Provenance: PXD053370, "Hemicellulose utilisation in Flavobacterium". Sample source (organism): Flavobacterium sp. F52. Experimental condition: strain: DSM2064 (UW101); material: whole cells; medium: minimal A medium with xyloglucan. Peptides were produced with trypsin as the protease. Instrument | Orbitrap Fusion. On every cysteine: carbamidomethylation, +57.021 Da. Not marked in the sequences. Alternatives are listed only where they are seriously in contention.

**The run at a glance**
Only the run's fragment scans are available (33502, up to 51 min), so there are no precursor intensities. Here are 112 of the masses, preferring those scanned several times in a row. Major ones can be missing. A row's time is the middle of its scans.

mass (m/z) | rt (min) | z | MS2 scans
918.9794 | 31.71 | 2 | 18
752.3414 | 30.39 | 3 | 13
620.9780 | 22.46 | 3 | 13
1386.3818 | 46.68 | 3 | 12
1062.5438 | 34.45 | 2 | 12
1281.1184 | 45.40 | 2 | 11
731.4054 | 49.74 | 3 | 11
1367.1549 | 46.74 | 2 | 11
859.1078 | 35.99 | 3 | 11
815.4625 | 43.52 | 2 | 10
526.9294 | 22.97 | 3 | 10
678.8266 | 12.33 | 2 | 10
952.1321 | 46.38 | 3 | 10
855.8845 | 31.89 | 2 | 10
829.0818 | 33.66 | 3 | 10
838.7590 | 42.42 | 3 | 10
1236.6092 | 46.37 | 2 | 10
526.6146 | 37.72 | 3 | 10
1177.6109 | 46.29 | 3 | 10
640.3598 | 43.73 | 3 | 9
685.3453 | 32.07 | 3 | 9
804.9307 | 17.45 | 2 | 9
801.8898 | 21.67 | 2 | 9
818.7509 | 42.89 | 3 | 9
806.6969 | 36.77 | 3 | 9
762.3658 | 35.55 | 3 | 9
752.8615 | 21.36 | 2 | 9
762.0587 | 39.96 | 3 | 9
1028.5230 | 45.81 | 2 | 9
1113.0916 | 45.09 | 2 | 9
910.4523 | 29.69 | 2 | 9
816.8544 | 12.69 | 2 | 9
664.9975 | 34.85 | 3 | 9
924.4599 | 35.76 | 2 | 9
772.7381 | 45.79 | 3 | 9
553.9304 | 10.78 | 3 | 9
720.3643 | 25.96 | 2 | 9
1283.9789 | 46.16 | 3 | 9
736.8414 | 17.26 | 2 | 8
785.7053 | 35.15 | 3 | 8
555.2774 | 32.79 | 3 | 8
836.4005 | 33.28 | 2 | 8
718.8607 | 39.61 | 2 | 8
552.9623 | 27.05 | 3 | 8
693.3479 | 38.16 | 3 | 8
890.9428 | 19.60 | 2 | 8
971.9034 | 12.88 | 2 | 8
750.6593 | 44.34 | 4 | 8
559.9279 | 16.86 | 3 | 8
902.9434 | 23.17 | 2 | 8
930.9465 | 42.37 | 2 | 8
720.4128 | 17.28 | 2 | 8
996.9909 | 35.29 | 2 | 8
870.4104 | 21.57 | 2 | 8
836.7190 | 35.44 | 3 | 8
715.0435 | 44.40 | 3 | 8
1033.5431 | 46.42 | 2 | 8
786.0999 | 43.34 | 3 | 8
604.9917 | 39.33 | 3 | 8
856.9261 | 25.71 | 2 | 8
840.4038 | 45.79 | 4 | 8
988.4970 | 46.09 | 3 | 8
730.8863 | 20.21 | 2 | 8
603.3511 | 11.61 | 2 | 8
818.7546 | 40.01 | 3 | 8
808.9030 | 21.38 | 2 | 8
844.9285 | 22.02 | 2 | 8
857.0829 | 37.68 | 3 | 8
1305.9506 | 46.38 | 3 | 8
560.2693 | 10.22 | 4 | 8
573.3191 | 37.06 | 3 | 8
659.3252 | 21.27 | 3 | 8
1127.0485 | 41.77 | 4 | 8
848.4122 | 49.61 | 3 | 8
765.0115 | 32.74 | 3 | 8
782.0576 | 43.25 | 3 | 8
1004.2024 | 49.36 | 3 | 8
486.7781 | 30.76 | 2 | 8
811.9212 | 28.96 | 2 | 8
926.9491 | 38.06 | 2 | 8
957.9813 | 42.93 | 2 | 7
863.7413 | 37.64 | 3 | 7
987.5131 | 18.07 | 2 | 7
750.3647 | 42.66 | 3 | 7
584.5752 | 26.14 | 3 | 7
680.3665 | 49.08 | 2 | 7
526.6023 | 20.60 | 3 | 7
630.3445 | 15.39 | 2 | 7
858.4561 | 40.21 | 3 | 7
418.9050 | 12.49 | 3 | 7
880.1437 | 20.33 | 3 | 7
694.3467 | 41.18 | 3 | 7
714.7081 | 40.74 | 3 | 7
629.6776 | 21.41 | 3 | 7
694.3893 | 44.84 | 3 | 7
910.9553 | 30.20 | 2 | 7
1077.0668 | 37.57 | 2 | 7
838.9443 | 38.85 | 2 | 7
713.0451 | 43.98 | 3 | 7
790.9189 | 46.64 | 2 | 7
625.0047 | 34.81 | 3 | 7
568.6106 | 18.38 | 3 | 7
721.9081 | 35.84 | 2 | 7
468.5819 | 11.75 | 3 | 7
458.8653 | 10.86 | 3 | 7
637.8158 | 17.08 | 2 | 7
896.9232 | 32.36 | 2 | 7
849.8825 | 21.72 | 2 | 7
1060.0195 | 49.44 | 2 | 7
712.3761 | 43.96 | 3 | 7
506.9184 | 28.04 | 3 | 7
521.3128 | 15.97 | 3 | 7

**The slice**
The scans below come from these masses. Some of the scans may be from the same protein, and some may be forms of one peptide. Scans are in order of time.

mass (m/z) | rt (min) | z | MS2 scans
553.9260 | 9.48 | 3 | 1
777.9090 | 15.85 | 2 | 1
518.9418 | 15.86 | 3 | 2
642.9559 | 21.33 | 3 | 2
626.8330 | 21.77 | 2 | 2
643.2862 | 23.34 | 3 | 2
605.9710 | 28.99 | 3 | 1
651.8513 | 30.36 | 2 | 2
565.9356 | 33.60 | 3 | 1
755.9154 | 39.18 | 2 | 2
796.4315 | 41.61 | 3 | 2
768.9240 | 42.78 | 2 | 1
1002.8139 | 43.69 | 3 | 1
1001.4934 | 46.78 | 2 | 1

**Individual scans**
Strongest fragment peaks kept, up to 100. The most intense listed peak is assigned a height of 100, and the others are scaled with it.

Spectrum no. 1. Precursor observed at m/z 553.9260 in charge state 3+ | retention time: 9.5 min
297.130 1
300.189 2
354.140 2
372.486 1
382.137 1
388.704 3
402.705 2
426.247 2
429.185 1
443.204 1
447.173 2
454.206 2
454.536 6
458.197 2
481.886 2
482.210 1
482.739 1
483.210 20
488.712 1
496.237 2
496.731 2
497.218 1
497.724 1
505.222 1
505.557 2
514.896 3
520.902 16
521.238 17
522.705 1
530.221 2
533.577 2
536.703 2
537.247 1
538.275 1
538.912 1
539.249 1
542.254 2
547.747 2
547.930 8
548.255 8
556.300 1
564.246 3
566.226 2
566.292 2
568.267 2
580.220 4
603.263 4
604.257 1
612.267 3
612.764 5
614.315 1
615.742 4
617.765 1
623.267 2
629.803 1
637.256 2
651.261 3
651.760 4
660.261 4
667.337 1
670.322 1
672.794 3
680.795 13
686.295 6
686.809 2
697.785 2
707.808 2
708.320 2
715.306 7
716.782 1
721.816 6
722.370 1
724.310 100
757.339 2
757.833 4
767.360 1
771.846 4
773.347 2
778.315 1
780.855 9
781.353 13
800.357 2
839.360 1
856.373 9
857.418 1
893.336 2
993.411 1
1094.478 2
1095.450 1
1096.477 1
Fragment matches:
426.247: y4
670.322: y6 +DE
856.373: y8 +GE
497.218: y9++ +H
1094.478: y10 +T
547.747: y10++
612.267: y11++ +E
680.795: y12++ +H
724.310: y13++ +S
483.210: y13+++
780.855: y14++ +I
520.902: y14+++
300.189: b3 +VIS
566.292: b5 +HE
667.337: b6 +T
402.705: b7++ +H
617.765: b11++
686.295: b12++ +H
721.816: b13++ +A
757.339: b14++ +A
781.353: y7-H2O
839.360: y8-NH3
488.712: y9-NH3++
603.263: y11-H2O++
715.306: y13-H2O++
771.846: y14-H2O++
547.930: prec-H2O+++
548.255: prec-NH3+++
354.140: int(SHE)
382.137: int(DEH)
497.724: y9++ M+1
521.238: y14+++ M+1
612.764: y11++ M+1
Suggested sequence: VISHETHGEDEHAAK, firm, 99%

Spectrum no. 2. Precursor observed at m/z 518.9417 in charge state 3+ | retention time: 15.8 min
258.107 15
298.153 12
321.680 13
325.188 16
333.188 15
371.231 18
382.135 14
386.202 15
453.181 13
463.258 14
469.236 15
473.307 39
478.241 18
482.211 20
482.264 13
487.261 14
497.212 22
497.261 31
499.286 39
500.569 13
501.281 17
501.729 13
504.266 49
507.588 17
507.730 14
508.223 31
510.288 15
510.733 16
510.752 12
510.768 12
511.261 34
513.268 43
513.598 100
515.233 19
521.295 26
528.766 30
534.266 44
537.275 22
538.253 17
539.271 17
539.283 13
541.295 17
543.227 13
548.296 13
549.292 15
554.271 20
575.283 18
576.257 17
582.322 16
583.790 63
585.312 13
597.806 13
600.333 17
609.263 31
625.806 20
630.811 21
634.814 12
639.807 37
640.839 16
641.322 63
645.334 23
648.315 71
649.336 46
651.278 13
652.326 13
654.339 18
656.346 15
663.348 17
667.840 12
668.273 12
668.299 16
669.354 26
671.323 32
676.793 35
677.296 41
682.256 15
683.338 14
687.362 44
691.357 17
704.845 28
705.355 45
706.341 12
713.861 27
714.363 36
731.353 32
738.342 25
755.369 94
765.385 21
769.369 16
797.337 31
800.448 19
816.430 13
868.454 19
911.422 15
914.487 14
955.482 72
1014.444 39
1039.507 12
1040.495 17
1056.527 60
Fragment matches:
504.266: y4
641.322: y5 +H
755.369: y6 +N
868.454: y7 +L
955.482: y8 +S
478.241: y8++
1056.527: y9 +T
528.766: y9++
585.312: y10++ +I
649.336: y12++ +GA
713.861: y13++ +E
386.202: b4
499.286: b5 +I
600.333: b6 +T
687.362: b7 +S
800.448: b8 +L
914.487: b9 +N
583.790: b11++ +HD
648.315: b12++ +E
704.845: b13++ +I
371.231: y3-H2O
738.342: y6-NH3
469.236: y8-H2O++
1039.507: y9-NH3
705.355: y13-NH3++
482.264: b5-NH3
582.322: b6-H2O
669.354: b7-H2O
575.283: b11-NH3++
639.807: b12-NH3++
513.268: prec-NH3+++
258.107: int(EGA)
382.135: int(HDE)
714.363: y13++ M+1
Suggested sequence: KEGAITSLNHDEIK, firm, 99%

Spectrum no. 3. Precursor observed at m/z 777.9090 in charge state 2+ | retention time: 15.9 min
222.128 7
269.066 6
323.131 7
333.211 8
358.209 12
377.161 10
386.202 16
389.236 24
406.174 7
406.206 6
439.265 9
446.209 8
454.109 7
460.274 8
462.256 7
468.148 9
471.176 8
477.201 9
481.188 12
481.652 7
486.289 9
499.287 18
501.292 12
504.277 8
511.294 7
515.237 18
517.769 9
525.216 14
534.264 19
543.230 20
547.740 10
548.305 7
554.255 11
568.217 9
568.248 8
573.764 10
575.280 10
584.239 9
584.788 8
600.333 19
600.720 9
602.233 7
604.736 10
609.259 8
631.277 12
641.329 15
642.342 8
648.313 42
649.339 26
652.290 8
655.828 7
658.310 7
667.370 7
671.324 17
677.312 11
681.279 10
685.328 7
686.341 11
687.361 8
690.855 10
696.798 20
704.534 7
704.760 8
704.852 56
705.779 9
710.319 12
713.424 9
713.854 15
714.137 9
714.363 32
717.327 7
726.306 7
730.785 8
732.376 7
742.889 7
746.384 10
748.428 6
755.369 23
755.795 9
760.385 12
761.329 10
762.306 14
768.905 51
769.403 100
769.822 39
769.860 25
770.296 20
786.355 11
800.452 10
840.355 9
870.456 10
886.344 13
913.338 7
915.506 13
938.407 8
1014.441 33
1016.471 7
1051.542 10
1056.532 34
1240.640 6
The same neutral mass as scan 2, at another charge and at about the same time. Recurring here: that scan's b8, b12++, b13++, y5, y6, y9, y12++ and y13++.
Fragment matches:
389.236: y3 +EIK
641.329: y5 +HD
755.369: y6 +N
1056.532: y9 +TSL
1240.640: y11 +AI
649.339: y12++ +G
713.854: y13++ +E
386.202: b4
499.287: b5 +I
600.333: b6 +T
687.361: b7 +S
800.452: b8 +L
1051.542: b10 +NH
648.313: b12++ +DE
704.852: b13++ +I
517.769: b10-NH3++
575.280: b11-NH3++
358.209: a4
768.905: prec-H2O++
769.403: prec-NH3++
Suggested sequence: KEGAITSLNHDEIK, firm, 99%

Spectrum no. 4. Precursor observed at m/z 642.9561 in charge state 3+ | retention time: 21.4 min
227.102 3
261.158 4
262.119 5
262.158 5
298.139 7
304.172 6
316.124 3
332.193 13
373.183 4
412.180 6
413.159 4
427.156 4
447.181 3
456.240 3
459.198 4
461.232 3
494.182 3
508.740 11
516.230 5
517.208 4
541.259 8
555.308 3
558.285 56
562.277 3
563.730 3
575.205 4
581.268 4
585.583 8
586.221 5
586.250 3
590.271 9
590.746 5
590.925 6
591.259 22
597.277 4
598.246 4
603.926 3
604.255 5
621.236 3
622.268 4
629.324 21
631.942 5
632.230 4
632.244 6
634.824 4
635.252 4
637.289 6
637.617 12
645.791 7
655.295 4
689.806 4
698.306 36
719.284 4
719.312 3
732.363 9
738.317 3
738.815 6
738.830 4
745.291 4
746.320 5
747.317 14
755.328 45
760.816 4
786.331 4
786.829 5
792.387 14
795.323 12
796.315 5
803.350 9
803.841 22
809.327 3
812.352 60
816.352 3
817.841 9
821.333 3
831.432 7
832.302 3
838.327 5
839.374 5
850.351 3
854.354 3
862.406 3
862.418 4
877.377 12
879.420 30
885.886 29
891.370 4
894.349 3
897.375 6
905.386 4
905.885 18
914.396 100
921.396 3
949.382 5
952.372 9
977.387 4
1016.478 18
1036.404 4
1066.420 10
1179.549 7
Fragment matches:
261.158: y2 +NK
332.193: y3 +A
461.232: y4 +E
558.285: y5 +P
629.324: y6 +A
792.387: y7 +Y
879.420: y8 +S
1016.478: y9 +H
508.740: y9++
1179.549: y10 +Y
590.271: y10++
698.306: y12++ +SE
755.328: y13++ +N
812.352: y14++ +N
885.886: y15++ +F
590.925: y15+++
914.396: y16++ +G
541.259: y5-NH3
862.406: y8-NH3
581.268: y10-H2O++
645.791: y11-H2O++
689.806: y12-NH3++
746.320: y13-H2O++
803.350: y14-H2O++
803.841: y14-NH3++
877.377: y15-NH3++
905.386: y16-H2O++
905.885: y16-NH3++
894.349: b8-NH3
637.289: prec-NH3+++
227.102: int(PE)
262.119: int(FN)
298.139: int(APE)
316.124: int(NNS)
412.180: int(PEAN)
459.198: int(HSYA)
Suggested sequence: VGFNNSEYHSYAPEANK, firm, 99%

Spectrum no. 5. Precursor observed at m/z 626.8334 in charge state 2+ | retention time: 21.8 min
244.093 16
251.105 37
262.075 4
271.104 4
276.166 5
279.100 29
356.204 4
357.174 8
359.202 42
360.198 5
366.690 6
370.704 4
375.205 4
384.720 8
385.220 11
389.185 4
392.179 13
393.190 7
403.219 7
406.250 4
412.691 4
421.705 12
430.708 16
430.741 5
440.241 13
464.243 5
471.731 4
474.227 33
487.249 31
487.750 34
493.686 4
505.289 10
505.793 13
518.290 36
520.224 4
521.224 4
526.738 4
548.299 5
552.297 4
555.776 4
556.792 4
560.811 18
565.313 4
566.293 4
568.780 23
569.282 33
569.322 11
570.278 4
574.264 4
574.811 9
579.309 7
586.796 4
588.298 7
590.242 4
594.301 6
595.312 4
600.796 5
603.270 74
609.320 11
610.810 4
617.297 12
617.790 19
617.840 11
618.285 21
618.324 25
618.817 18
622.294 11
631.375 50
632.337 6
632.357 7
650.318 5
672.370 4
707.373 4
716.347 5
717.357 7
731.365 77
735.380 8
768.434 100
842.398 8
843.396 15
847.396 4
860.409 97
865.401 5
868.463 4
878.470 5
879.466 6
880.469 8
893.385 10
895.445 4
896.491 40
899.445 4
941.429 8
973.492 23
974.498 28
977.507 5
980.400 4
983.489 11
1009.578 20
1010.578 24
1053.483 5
Fragment matches:
276.166: y2 +TR
518.290: y4 +EI
631.375: y5 +L
768.434: y6 +H
384.720: y6++
896.491: y7 +Q
1009.578: y8 +L
505.289: y8++
569.322: y9++ +Q
244.093: b2 +DQ
357.174: b3 +L
622.294: b5 +QH
735.380: b6 +L
977.507: b8 +EI
878.470: y7-H2O
879.466: y7-NH3
440.241: y7-NH3++
560.811: y9-NH3++
717.357: b6-H2O
847.396: b7-NH3
594.301: a5
618.324: prec-NH3++
505.793: y8++ M+1
1010.578: y8 M+1
Suggested sequence: DQLQHLEITR, fair, 75%; alternatively DQLQHIEITR, speculative, 25%
The sequence fits with Ile and with Leu.

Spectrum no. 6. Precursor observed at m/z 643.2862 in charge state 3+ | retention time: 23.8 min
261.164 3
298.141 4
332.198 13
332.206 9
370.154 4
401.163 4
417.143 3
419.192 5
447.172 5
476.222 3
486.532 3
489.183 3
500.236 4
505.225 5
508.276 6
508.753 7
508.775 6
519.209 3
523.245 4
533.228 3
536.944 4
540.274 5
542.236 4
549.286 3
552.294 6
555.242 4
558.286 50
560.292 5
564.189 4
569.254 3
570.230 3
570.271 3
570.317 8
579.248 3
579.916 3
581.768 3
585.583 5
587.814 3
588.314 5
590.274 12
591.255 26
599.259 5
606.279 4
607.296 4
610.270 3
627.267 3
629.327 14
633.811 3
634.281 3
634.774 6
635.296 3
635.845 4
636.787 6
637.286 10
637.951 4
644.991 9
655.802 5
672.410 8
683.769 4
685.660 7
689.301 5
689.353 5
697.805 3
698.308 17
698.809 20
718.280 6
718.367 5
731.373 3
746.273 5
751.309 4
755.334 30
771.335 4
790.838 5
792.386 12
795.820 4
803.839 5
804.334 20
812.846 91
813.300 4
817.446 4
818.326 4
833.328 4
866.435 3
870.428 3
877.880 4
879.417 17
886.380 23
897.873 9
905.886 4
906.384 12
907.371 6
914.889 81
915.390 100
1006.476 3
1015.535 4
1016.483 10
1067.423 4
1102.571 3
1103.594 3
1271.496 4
Against scan 4, the neutral mass is about 0.99 Da heavier. Shared peaks include that scan's y5, y6, y7, y8, y9, y10++, y12++ and y13++. Shifted by that mass, divided by the ion's charge: that scan's y14++ to 812.846, y15++ to 886.380, y15+++ to 591.255, y16++ to 914.889.
Fragment matches:
558.286: y5
629.327: y6 +A
792.386: y7 +Y
879.417: y8 +S
1016.483: y9 +H
590.274: y10++ +Y
698.308: y12++ +SE
755.334: y13++ +N
812.846: y14++ +N(deam)
542.236: y14+++
886.380: y15++ +F
591.255: y15+++
914.889: y16++ +G
419.192: b4
533.228: b5 +N
540.274: y5-H2O
500.236: y9-NH3++
581.768: y10-NH3++
689.301: y12-H2O++
803.839: y14-H2O++
804.334: y14-NH3++
905.886: y16-H2O++
906.384: y16-NH3++
637.286: prec-H2O+++
298.141: int(APE)
698.809: y12++ M+1
915.390: y16++ M+1
Suggested sequence: VGFN(deam)NSEYHSYAPEANK, firm, 98%

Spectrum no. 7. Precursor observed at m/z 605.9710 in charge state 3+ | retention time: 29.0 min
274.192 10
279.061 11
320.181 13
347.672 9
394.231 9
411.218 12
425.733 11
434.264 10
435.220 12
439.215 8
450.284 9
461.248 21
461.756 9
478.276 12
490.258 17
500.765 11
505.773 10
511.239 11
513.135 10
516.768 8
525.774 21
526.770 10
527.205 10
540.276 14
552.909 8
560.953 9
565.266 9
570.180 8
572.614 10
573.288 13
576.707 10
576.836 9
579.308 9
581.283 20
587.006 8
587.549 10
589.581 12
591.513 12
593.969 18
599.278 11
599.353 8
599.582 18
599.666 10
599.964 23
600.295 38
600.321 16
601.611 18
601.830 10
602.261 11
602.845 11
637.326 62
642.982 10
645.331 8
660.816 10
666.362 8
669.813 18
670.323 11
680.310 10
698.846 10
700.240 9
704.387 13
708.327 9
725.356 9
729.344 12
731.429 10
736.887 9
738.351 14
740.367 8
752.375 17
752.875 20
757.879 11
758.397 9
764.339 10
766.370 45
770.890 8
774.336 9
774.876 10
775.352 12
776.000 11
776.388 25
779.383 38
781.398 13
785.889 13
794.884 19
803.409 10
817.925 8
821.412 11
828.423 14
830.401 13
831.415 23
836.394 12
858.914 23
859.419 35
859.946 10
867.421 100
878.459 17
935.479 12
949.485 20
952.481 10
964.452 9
Fragment matches:
274.192: y2 +VR
490.258: y4 +SE
637.326: y5 +F
766.370: y6 +E
867.421: y7 +T
669.813: y12++
738.351: y13++ +H
794.884: y14++ +I
830.401: y15++ +A
858.914: y16++ +G
478.276: b5
779.383: b8 +PGM(ox)
878.459: b9 +V
949.485: b10 +A
525.774: b11++ +T
821.412: b16++
660.816: y12-H2O++
729.344: y13-H2O++
785.889: y14-H2O++
516.768: b11-H2O++
581.283: b12-H2O++
599.964: prec-H2O+++
600.295: prec-NH3+++
859.419: y16++ M+1
Suggested sequence: VGAIHPGM(ox)VATEFSEVR, firm, 98%

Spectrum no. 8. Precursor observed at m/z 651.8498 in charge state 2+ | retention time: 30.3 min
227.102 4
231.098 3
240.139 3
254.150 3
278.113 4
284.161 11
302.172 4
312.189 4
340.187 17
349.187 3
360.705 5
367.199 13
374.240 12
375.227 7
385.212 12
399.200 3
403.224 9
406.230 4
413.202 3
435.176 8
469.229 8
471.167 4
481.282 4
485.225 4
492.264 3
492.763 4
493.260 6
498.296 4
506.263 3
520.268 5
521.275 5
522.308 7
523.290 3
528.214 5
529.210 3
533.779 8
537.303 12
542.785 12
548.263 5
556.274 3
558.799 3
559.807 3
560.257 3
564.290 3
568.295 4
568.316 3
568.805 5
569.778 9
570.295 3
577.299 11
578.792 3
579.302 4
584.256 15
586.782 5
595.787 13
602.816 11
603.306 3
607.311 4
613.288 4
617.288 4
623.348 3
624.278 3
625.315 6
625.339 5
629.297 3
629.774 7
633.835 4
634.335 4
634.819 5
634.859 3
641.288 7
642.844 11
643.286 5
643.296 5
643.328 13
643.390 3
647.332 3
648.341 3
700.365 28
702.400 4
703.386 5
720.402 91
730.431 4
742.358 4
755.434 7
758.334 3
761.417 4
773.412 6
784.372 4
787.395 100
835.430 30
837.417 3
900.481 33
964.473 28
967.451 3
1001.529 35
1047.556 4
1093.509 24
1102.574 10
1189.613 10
Fragment matches:
374.240: y3 +NIK
537.303: y4 +Y
700.365: y5 +Y
787.395: y6 +S
900.481: y7 +L
1001.529: y8 +T
1102.574: y9 +T
1189.613: y10 +S
302.172: b3 +LST
403.224: b4 +T
520.268: y4-NH3
492.264: y8-H2O++
492.763: y8-NH3++
542.785: y9-H2O++
284.161: b3-H2O
385.212: b4-H2O
498.296: b5-H2O
642.844: prec-H2O++
643.328: prec-NH3++
Suggested sequence: LSTTLSYYNIK, firm, 99%

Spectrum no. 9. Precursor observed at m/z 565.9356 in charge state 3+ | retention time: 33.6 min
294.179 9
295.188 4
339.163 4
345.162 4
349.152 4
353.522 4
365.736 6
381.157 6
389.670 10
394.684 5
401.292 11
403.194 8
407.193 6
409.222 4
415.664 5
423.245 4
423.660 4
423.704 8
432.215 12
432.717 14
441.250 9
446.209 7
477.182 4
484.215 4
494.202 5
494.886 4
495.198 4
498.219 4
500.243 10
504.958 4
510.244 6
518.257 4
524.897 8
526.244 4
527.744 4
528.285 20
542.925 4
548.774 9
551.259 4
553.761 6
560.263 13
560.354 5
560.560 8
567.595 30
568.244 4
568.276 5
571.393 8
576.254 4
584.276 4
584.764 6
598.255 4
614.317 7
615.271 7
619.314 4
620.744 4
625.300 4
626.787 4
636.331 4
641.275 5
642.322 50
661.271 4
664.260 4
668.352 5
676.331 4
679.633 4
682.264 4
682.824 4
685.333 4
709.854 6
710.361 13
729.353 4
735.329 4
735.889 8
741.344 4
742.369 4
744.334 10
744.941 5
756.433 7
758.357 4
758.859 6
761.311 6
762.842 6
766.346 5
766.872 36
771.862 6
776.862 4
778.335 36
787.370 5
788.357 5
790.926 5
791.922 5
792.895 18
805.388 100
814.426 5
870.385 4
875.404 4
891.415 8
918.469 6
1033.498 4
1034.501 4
Fragment matches:
294.179: y2 +FK
441.250: y3 +F
528.285: y4 +S
642.322: y5 +N
805.388: y6 +Y
403.194: y6++
918.469: y7 +I
1033.498: y8 +D
766.872: y12++
407.193: b3 +YDK
778.335: b6 +QQD
389.670: b6++
891.415: b7 +I
446.209: b7++
527.744: b8++ +Y
584.764: b9++ +N
625.300: y5-NH3
787.370: y6-H2O
788.357: y6-NH3
394.684: y6-NH3++
758.357: y12-NH3++
761.311: b6-NH3
381.157: b6-NH3++
576.254: b9-NH3++
766.346: b12-H2O++
560.263: prec-NH3+++
349.152: int(NSF)
500.243: int(DKQQ)
758.859: y12-NH3++ M+1
1034.501: y8 M+1
Suggested sequence: YDKQQDIYNSFFK, firm, 99%

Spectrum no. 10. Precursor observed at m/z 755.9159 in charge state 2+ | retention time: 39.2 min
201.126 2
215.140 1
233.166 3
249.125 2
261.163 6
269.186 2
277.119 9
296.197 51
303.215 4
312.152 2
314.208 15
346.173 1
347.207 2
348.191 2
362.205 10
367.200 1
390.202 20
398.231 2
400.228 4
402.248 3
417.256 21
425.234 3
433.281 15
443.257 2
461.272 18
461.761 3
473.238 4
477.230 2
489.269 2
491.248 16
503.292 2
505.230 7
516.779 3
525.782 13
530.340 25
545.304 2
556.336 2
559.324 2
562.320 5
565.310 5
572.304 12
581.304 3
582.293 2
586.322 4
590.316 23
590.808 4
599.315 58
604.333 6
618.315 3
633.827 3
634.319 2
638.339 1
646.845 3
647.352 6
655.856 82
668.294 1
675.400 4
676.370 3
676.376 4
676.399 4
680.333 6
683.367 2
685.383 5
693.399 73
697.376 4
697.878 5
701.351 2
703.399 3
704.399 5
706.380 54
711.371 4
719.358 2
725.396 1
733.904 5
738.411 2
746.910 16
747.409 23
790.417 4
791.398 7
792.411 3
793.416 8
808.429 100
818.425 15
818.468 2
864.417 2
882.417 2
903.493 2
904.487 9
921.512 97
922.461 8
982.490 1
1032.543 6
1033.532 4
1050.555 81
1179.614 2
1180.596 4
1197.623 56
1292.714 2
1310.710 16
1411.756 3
Fragment matches:
303.215: y2 +RK
417.256: y3 +N
530.340: y4 +L
693.399: y5 +Y
808.429: y6 +D
921.512: y7 +L
1050.555: y8 +E
525.782: y8++
1197.623: y9 +F
599.315: y9++
1310.710: y10 +L
655.856: y10++
1411.756: y11 +T
706.380: y11++
314.208: b3 +VTL
461.272: b4 +F
590.316: b5 +E
703.399: b6 +L
818.425: b7 +D
400.228: y3-NH3
676.376: y5-NH3
790.417: y6-H2O
791.398: y6-NH3
904.487: y7-NH3
1032.543: y8-H2O
1033.532: y8-NH3
516.779: y8-H2O++
1179.614: y9-H2O
1180.596: y9-NH3
590.808: y9-NH3++
697.376: y11-H2O++
296.197: b3-H2O
572.304: b5-H2O
433.281: a4
562.320: a5
746.910: prec-H2O++
747.409: prec-NH3++
215.140: int(TL)
277.119: int(FE)
362.205: int(TLF)
390.202: int(LFE)
491.248: int(TLFE)
505.230: int(FELD)
697.878: y11-H2O++ M+1
Suggested sequence: VTLFELDYLNRK, firm, 99%

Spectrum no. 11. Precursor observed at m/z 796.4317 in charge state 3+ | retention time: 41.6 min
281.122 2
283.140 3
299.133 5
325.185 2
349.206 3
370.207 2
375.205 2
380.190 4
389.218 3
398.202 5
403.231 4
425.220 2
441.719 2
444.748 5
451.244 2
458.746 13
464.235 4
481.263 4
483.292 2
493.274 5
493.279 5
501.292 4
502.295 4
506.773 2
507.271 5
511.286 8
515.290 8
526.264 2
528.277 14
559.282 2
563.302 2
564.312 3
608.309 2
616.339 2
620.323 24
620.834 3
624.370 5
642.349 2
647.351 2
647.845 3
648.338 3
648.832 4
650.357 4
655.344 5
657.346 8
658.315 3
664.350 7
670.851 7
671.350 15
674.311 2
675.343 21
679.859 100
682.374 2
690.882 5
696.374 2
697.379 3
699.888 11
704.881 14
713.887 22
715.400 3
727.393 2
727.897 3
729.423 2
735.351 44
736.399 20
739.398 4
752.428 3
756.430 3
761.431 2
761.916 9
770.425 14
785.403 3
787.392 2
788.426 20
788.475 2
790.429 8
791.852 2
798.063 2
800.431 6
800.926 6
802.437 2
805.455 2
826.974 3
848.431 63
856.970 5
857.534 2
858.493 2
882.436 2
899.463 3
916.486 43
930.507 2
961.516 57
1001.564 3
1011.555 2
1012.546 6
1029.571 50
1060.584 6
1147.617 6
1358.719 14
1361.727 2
Fragment matches:
349.206: y3 +TTK
464.235: y4 +D
563.302: y5 +V
620.323: y6 +G
735.351: y7 +D
848.431: y8 +I
961.516: y9 +I
481.263: y9++
1060.584: y10 +V
1147.617: y11 +S
1358.719: y13 +PN
679.859: y13++
736.399: y14++ +I
800.431: y15++ +Q
856.970: y16++ +L
930.507: y17++ +F
528.277: b5
675.343: b6 +F
788.426: b7 +L
916.486: b8 +Q
458.746: b8++
1029.571: b9 +I
515.290: b9++
620.834: b11++ +PN
664.350: b12++ +S
713.887: b13++ +V
770.425: b14++ +I
826.974: b15++ +I
670.851: y13-H2O++
671.350: y13-NH3++
727.393: y14-H2O++
283.140: b3-H2O
658.315: b6-NH3
899.463: b8-NH3
1011.555: b9-H2O
1012.546: b9-NH3
506.773: b9-NH3++
655.344: b12-H2O++
704.881: b13-H2O++
761.431: b14-H2O++
761.916: b14-NH3++
647.351: a6
790.429: prec-H2O+++
281.122: int(PNS-H2O)
299.133: int(PNS)
325.185: int(IPN)
389.218: int(FLQ)
398.202: int(PNSV)
511.286: int(PNSVI)
624.370: int(PNSVII)
727.897: y14-H2O++ M+1
800.926: y15++ M+1
Suggested sequence: GDKNLFLQIPNSVIIDGVDTTK, firm, 99%

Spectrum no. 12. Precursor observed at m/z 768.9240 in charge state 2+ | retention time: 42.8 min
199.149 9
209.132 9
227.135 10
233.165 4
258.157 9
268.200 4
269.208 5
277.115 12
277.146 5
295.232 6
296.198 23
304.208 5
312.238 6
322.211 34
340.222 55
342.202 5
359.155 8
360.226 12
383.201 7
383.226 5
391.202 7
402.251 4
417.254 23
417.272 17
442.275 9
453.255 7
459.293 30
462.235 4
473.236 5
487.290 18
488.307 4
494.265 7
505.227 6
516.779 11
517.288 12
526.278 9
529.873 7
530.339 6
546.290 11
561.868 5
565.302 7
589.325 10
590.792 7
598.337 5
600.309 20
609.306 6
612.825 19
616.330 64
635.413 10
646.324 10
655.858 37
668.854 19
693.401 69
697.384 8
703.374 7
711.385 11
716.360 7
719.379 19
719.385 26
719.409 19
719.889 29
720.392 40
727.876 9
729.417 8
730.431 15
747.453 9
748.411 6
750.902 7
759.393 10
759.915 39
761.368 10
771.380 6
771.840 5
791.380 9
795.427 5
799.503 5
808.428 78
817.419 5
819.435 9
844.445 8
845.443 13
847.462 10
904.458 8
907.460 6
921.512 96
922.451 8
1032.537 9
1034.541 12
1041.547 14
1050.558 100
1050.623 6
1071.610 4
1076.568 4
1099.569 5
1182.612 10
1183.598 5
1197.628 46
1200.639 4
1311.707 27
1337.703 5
Against scan 10, this peptide measures about 26.02 Da heavier. Recurring here: scan 10's y3, y4, y5, y6, y7, y8, y9 and y10++. Shifted by that mass: scan 10's b3 to 340.222, b4 to 487.290, b5 to 616.330, b6 to 729.417, b7 to 844.445.
Fragment matches:
417.254: y3 +NRK
530.339: y4 +L
693.401: y5 +Y
808.428: y6 +D
921.512: y7 +L
1050.558: y8 +E
1197.628: y9 +F
655.858: y10++ +L
227.135: b2 +(+26)-VT
340.222: b3 +L
487.290: b4 +F
616.330: b5 +E
729.417: b6 +L
844.445: b7 +D
1032.537: y8-H2O
516.779: y8-H2O++
697.384: y11-H2O++
209.132: b2-H2O
322.211: b3-H2O
459.293: a4
759.915: prec-H2O++
277.115: int(FE)
505.227: int(FELD)
Suggested sequence: (+26)-VTLFELDYLNRK, fair, 75%

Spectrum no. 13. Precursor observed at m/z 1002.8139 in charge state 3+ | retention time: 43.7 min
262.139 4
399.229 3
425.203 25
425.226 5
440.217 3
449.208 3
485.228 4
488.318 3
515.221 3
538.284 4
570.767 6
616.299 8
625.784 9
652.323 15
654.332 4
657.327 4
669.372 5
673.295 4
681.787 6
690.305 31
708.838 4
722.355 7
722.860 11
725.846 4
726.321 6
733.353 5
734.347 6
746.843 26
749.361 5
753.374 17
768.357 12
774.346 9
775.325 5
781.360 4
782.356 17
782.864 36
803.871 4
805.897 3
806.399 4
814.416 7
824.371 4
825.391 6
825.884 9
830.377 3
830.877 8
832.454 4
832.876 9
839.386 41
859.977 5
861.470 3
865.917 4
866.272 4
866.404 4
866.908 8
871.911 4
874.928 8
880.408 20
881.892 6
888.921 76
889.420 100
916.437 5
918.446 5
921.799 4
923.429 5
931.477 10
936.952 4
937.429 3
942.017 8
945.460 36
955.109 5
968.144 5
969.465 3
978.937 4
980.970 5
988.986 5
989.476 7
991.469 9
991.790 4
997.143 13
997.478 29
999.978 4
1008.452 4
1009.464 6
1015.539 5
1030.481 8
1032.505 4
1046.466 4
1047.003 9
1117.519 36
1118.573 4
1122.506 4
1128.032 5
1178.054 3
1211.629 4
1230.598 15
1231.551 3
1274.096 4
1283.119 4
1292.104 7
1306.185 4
Fragment matches:
262.139: y2 +DK
425.203: y3 +Y
538.284: y4 +I
652.323: y5 +N
753.374: y6 +T
916.437: y7 +Y
1030.481: y8 +N
1117.519: y9 +S
1230.598: y10 +I
722.355: y12++ +NV
814.416: y14++ +LA
999.978: y17++ +NQE
1008.452: b9
1122.506: b10 +N
625.784: b11++ +Q
690.305: b12++ +E
746.843: b13++ +L
782.356: b14++ +A
839.386: b15++ +N
888.921: b16++ +V
945.460: b17++ +I
988.986: b18++ +S
1178.054: b21++ +NYT
749.361: y13-NH3++
805.897: y14-NH3++
991.469: y17-NH3++
681.787: b12-NH3++
830.377: b15-H2O++
830.877: b15-NH3++
880.408: b16-NH3++
936.952: b17-NH3++
1283.119: b23-NH3++
997.143: prec-NH3+++
722.860: y12++ M+1
806.399: y14-NH3++ M+1
889.420: b16++ M+1
997.478: prec-NH3+++ M+1
Suggested sequence: YFTHTGGMLNQELANVISNYTNIYDK, firm, 99%

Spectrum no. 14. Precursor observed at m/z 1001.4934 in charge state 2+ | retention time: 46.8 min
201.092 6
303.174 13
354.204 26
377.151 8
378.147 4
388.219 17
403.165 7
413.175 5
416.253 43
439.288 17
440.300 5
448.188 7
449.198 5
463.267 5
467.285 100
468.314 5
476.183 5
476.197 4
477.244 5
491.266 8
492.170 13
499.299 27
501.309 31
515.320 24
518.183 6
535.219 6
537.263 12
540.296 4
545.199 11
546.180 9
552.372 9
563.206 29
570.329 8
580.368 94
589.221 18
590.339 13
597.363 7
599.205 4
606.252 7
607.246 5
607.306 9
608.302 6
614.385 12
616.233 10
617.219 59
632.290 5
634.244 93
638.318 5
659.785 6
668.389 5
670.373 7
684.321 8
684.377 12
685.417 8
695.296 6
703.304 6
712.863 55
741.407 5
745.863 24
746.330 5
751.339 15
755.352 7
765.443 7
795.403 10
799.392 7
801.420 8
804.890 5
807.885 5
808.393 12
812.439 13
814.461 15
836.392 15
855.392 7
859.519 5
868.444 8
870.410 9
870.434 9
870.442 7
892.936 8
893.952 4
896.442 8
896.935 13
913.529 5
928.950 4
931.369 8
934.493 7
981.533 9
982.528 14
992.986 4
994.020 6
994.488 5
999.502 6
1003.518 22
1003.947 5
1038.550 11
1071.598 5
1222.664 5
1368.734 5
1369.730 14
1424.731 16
Fragment matches:
388.219: y4
501.309: y5 +I
614.385: y6 +L
685.417: y7 +A
814.461: y8 +E
913.529: y9 +V
1071.598: y11 +AS
1368.734: y14 +PEA
377.151: b3 +DNF
492.170: b4 +D
563.206: b5 +A
634.244: b6 +A
931.369: b9 +PEA
597.363: y6-NH3
668.389: y7-NH3
545.199: b5-H2O
546.180: b5-NH3
616.233: b6-H2O
617.219: b6-NH3
606.252: a6
992.986: prec-NH3++
Suggested sequence: DNFDAAPEAASVEALIGLAQ, firm, 99%

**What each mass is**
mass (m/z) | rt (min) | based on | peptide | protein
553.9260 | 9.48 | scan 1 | VISHETHGEDEHAAK | -
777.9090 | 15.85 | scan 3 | KEGAITSLNHDEIK | -
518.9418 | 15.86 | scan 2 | KEGAITSLNHDEIK | -
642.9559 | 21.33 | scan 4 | VGFNNSEYHSYAPEANK | -
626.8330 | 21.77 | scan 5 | DQLQHLEITR (I or L uncertain) | Tryptophan--tRNA ligase (A0ABY0LCV8)
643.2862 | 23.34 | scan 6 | VGFN(deam)NSEYHSYAPEANK | -
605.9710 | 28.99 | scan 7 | VGAIHPGM(ox)VATEFSEVR | -
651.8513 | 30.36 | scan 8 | LSTTLSYYNIK | -
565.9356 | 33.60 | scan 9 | YDKQQDIYNSFFK | -
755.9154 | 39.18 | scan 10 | VTLFELDYLNRK | -
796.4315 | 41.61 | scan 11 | GDKNLFLQIPNSVIIDGVDTTK | -
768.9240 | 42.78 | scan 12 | (+26)-VTLFELDYLNRK (uncertain) | -
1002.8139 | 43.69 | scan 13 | YFTHTGGMLNQELANVISNYTNIYDK | -
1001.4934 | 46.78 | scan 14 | DNFDAAPEAASVEALIGLAQ | -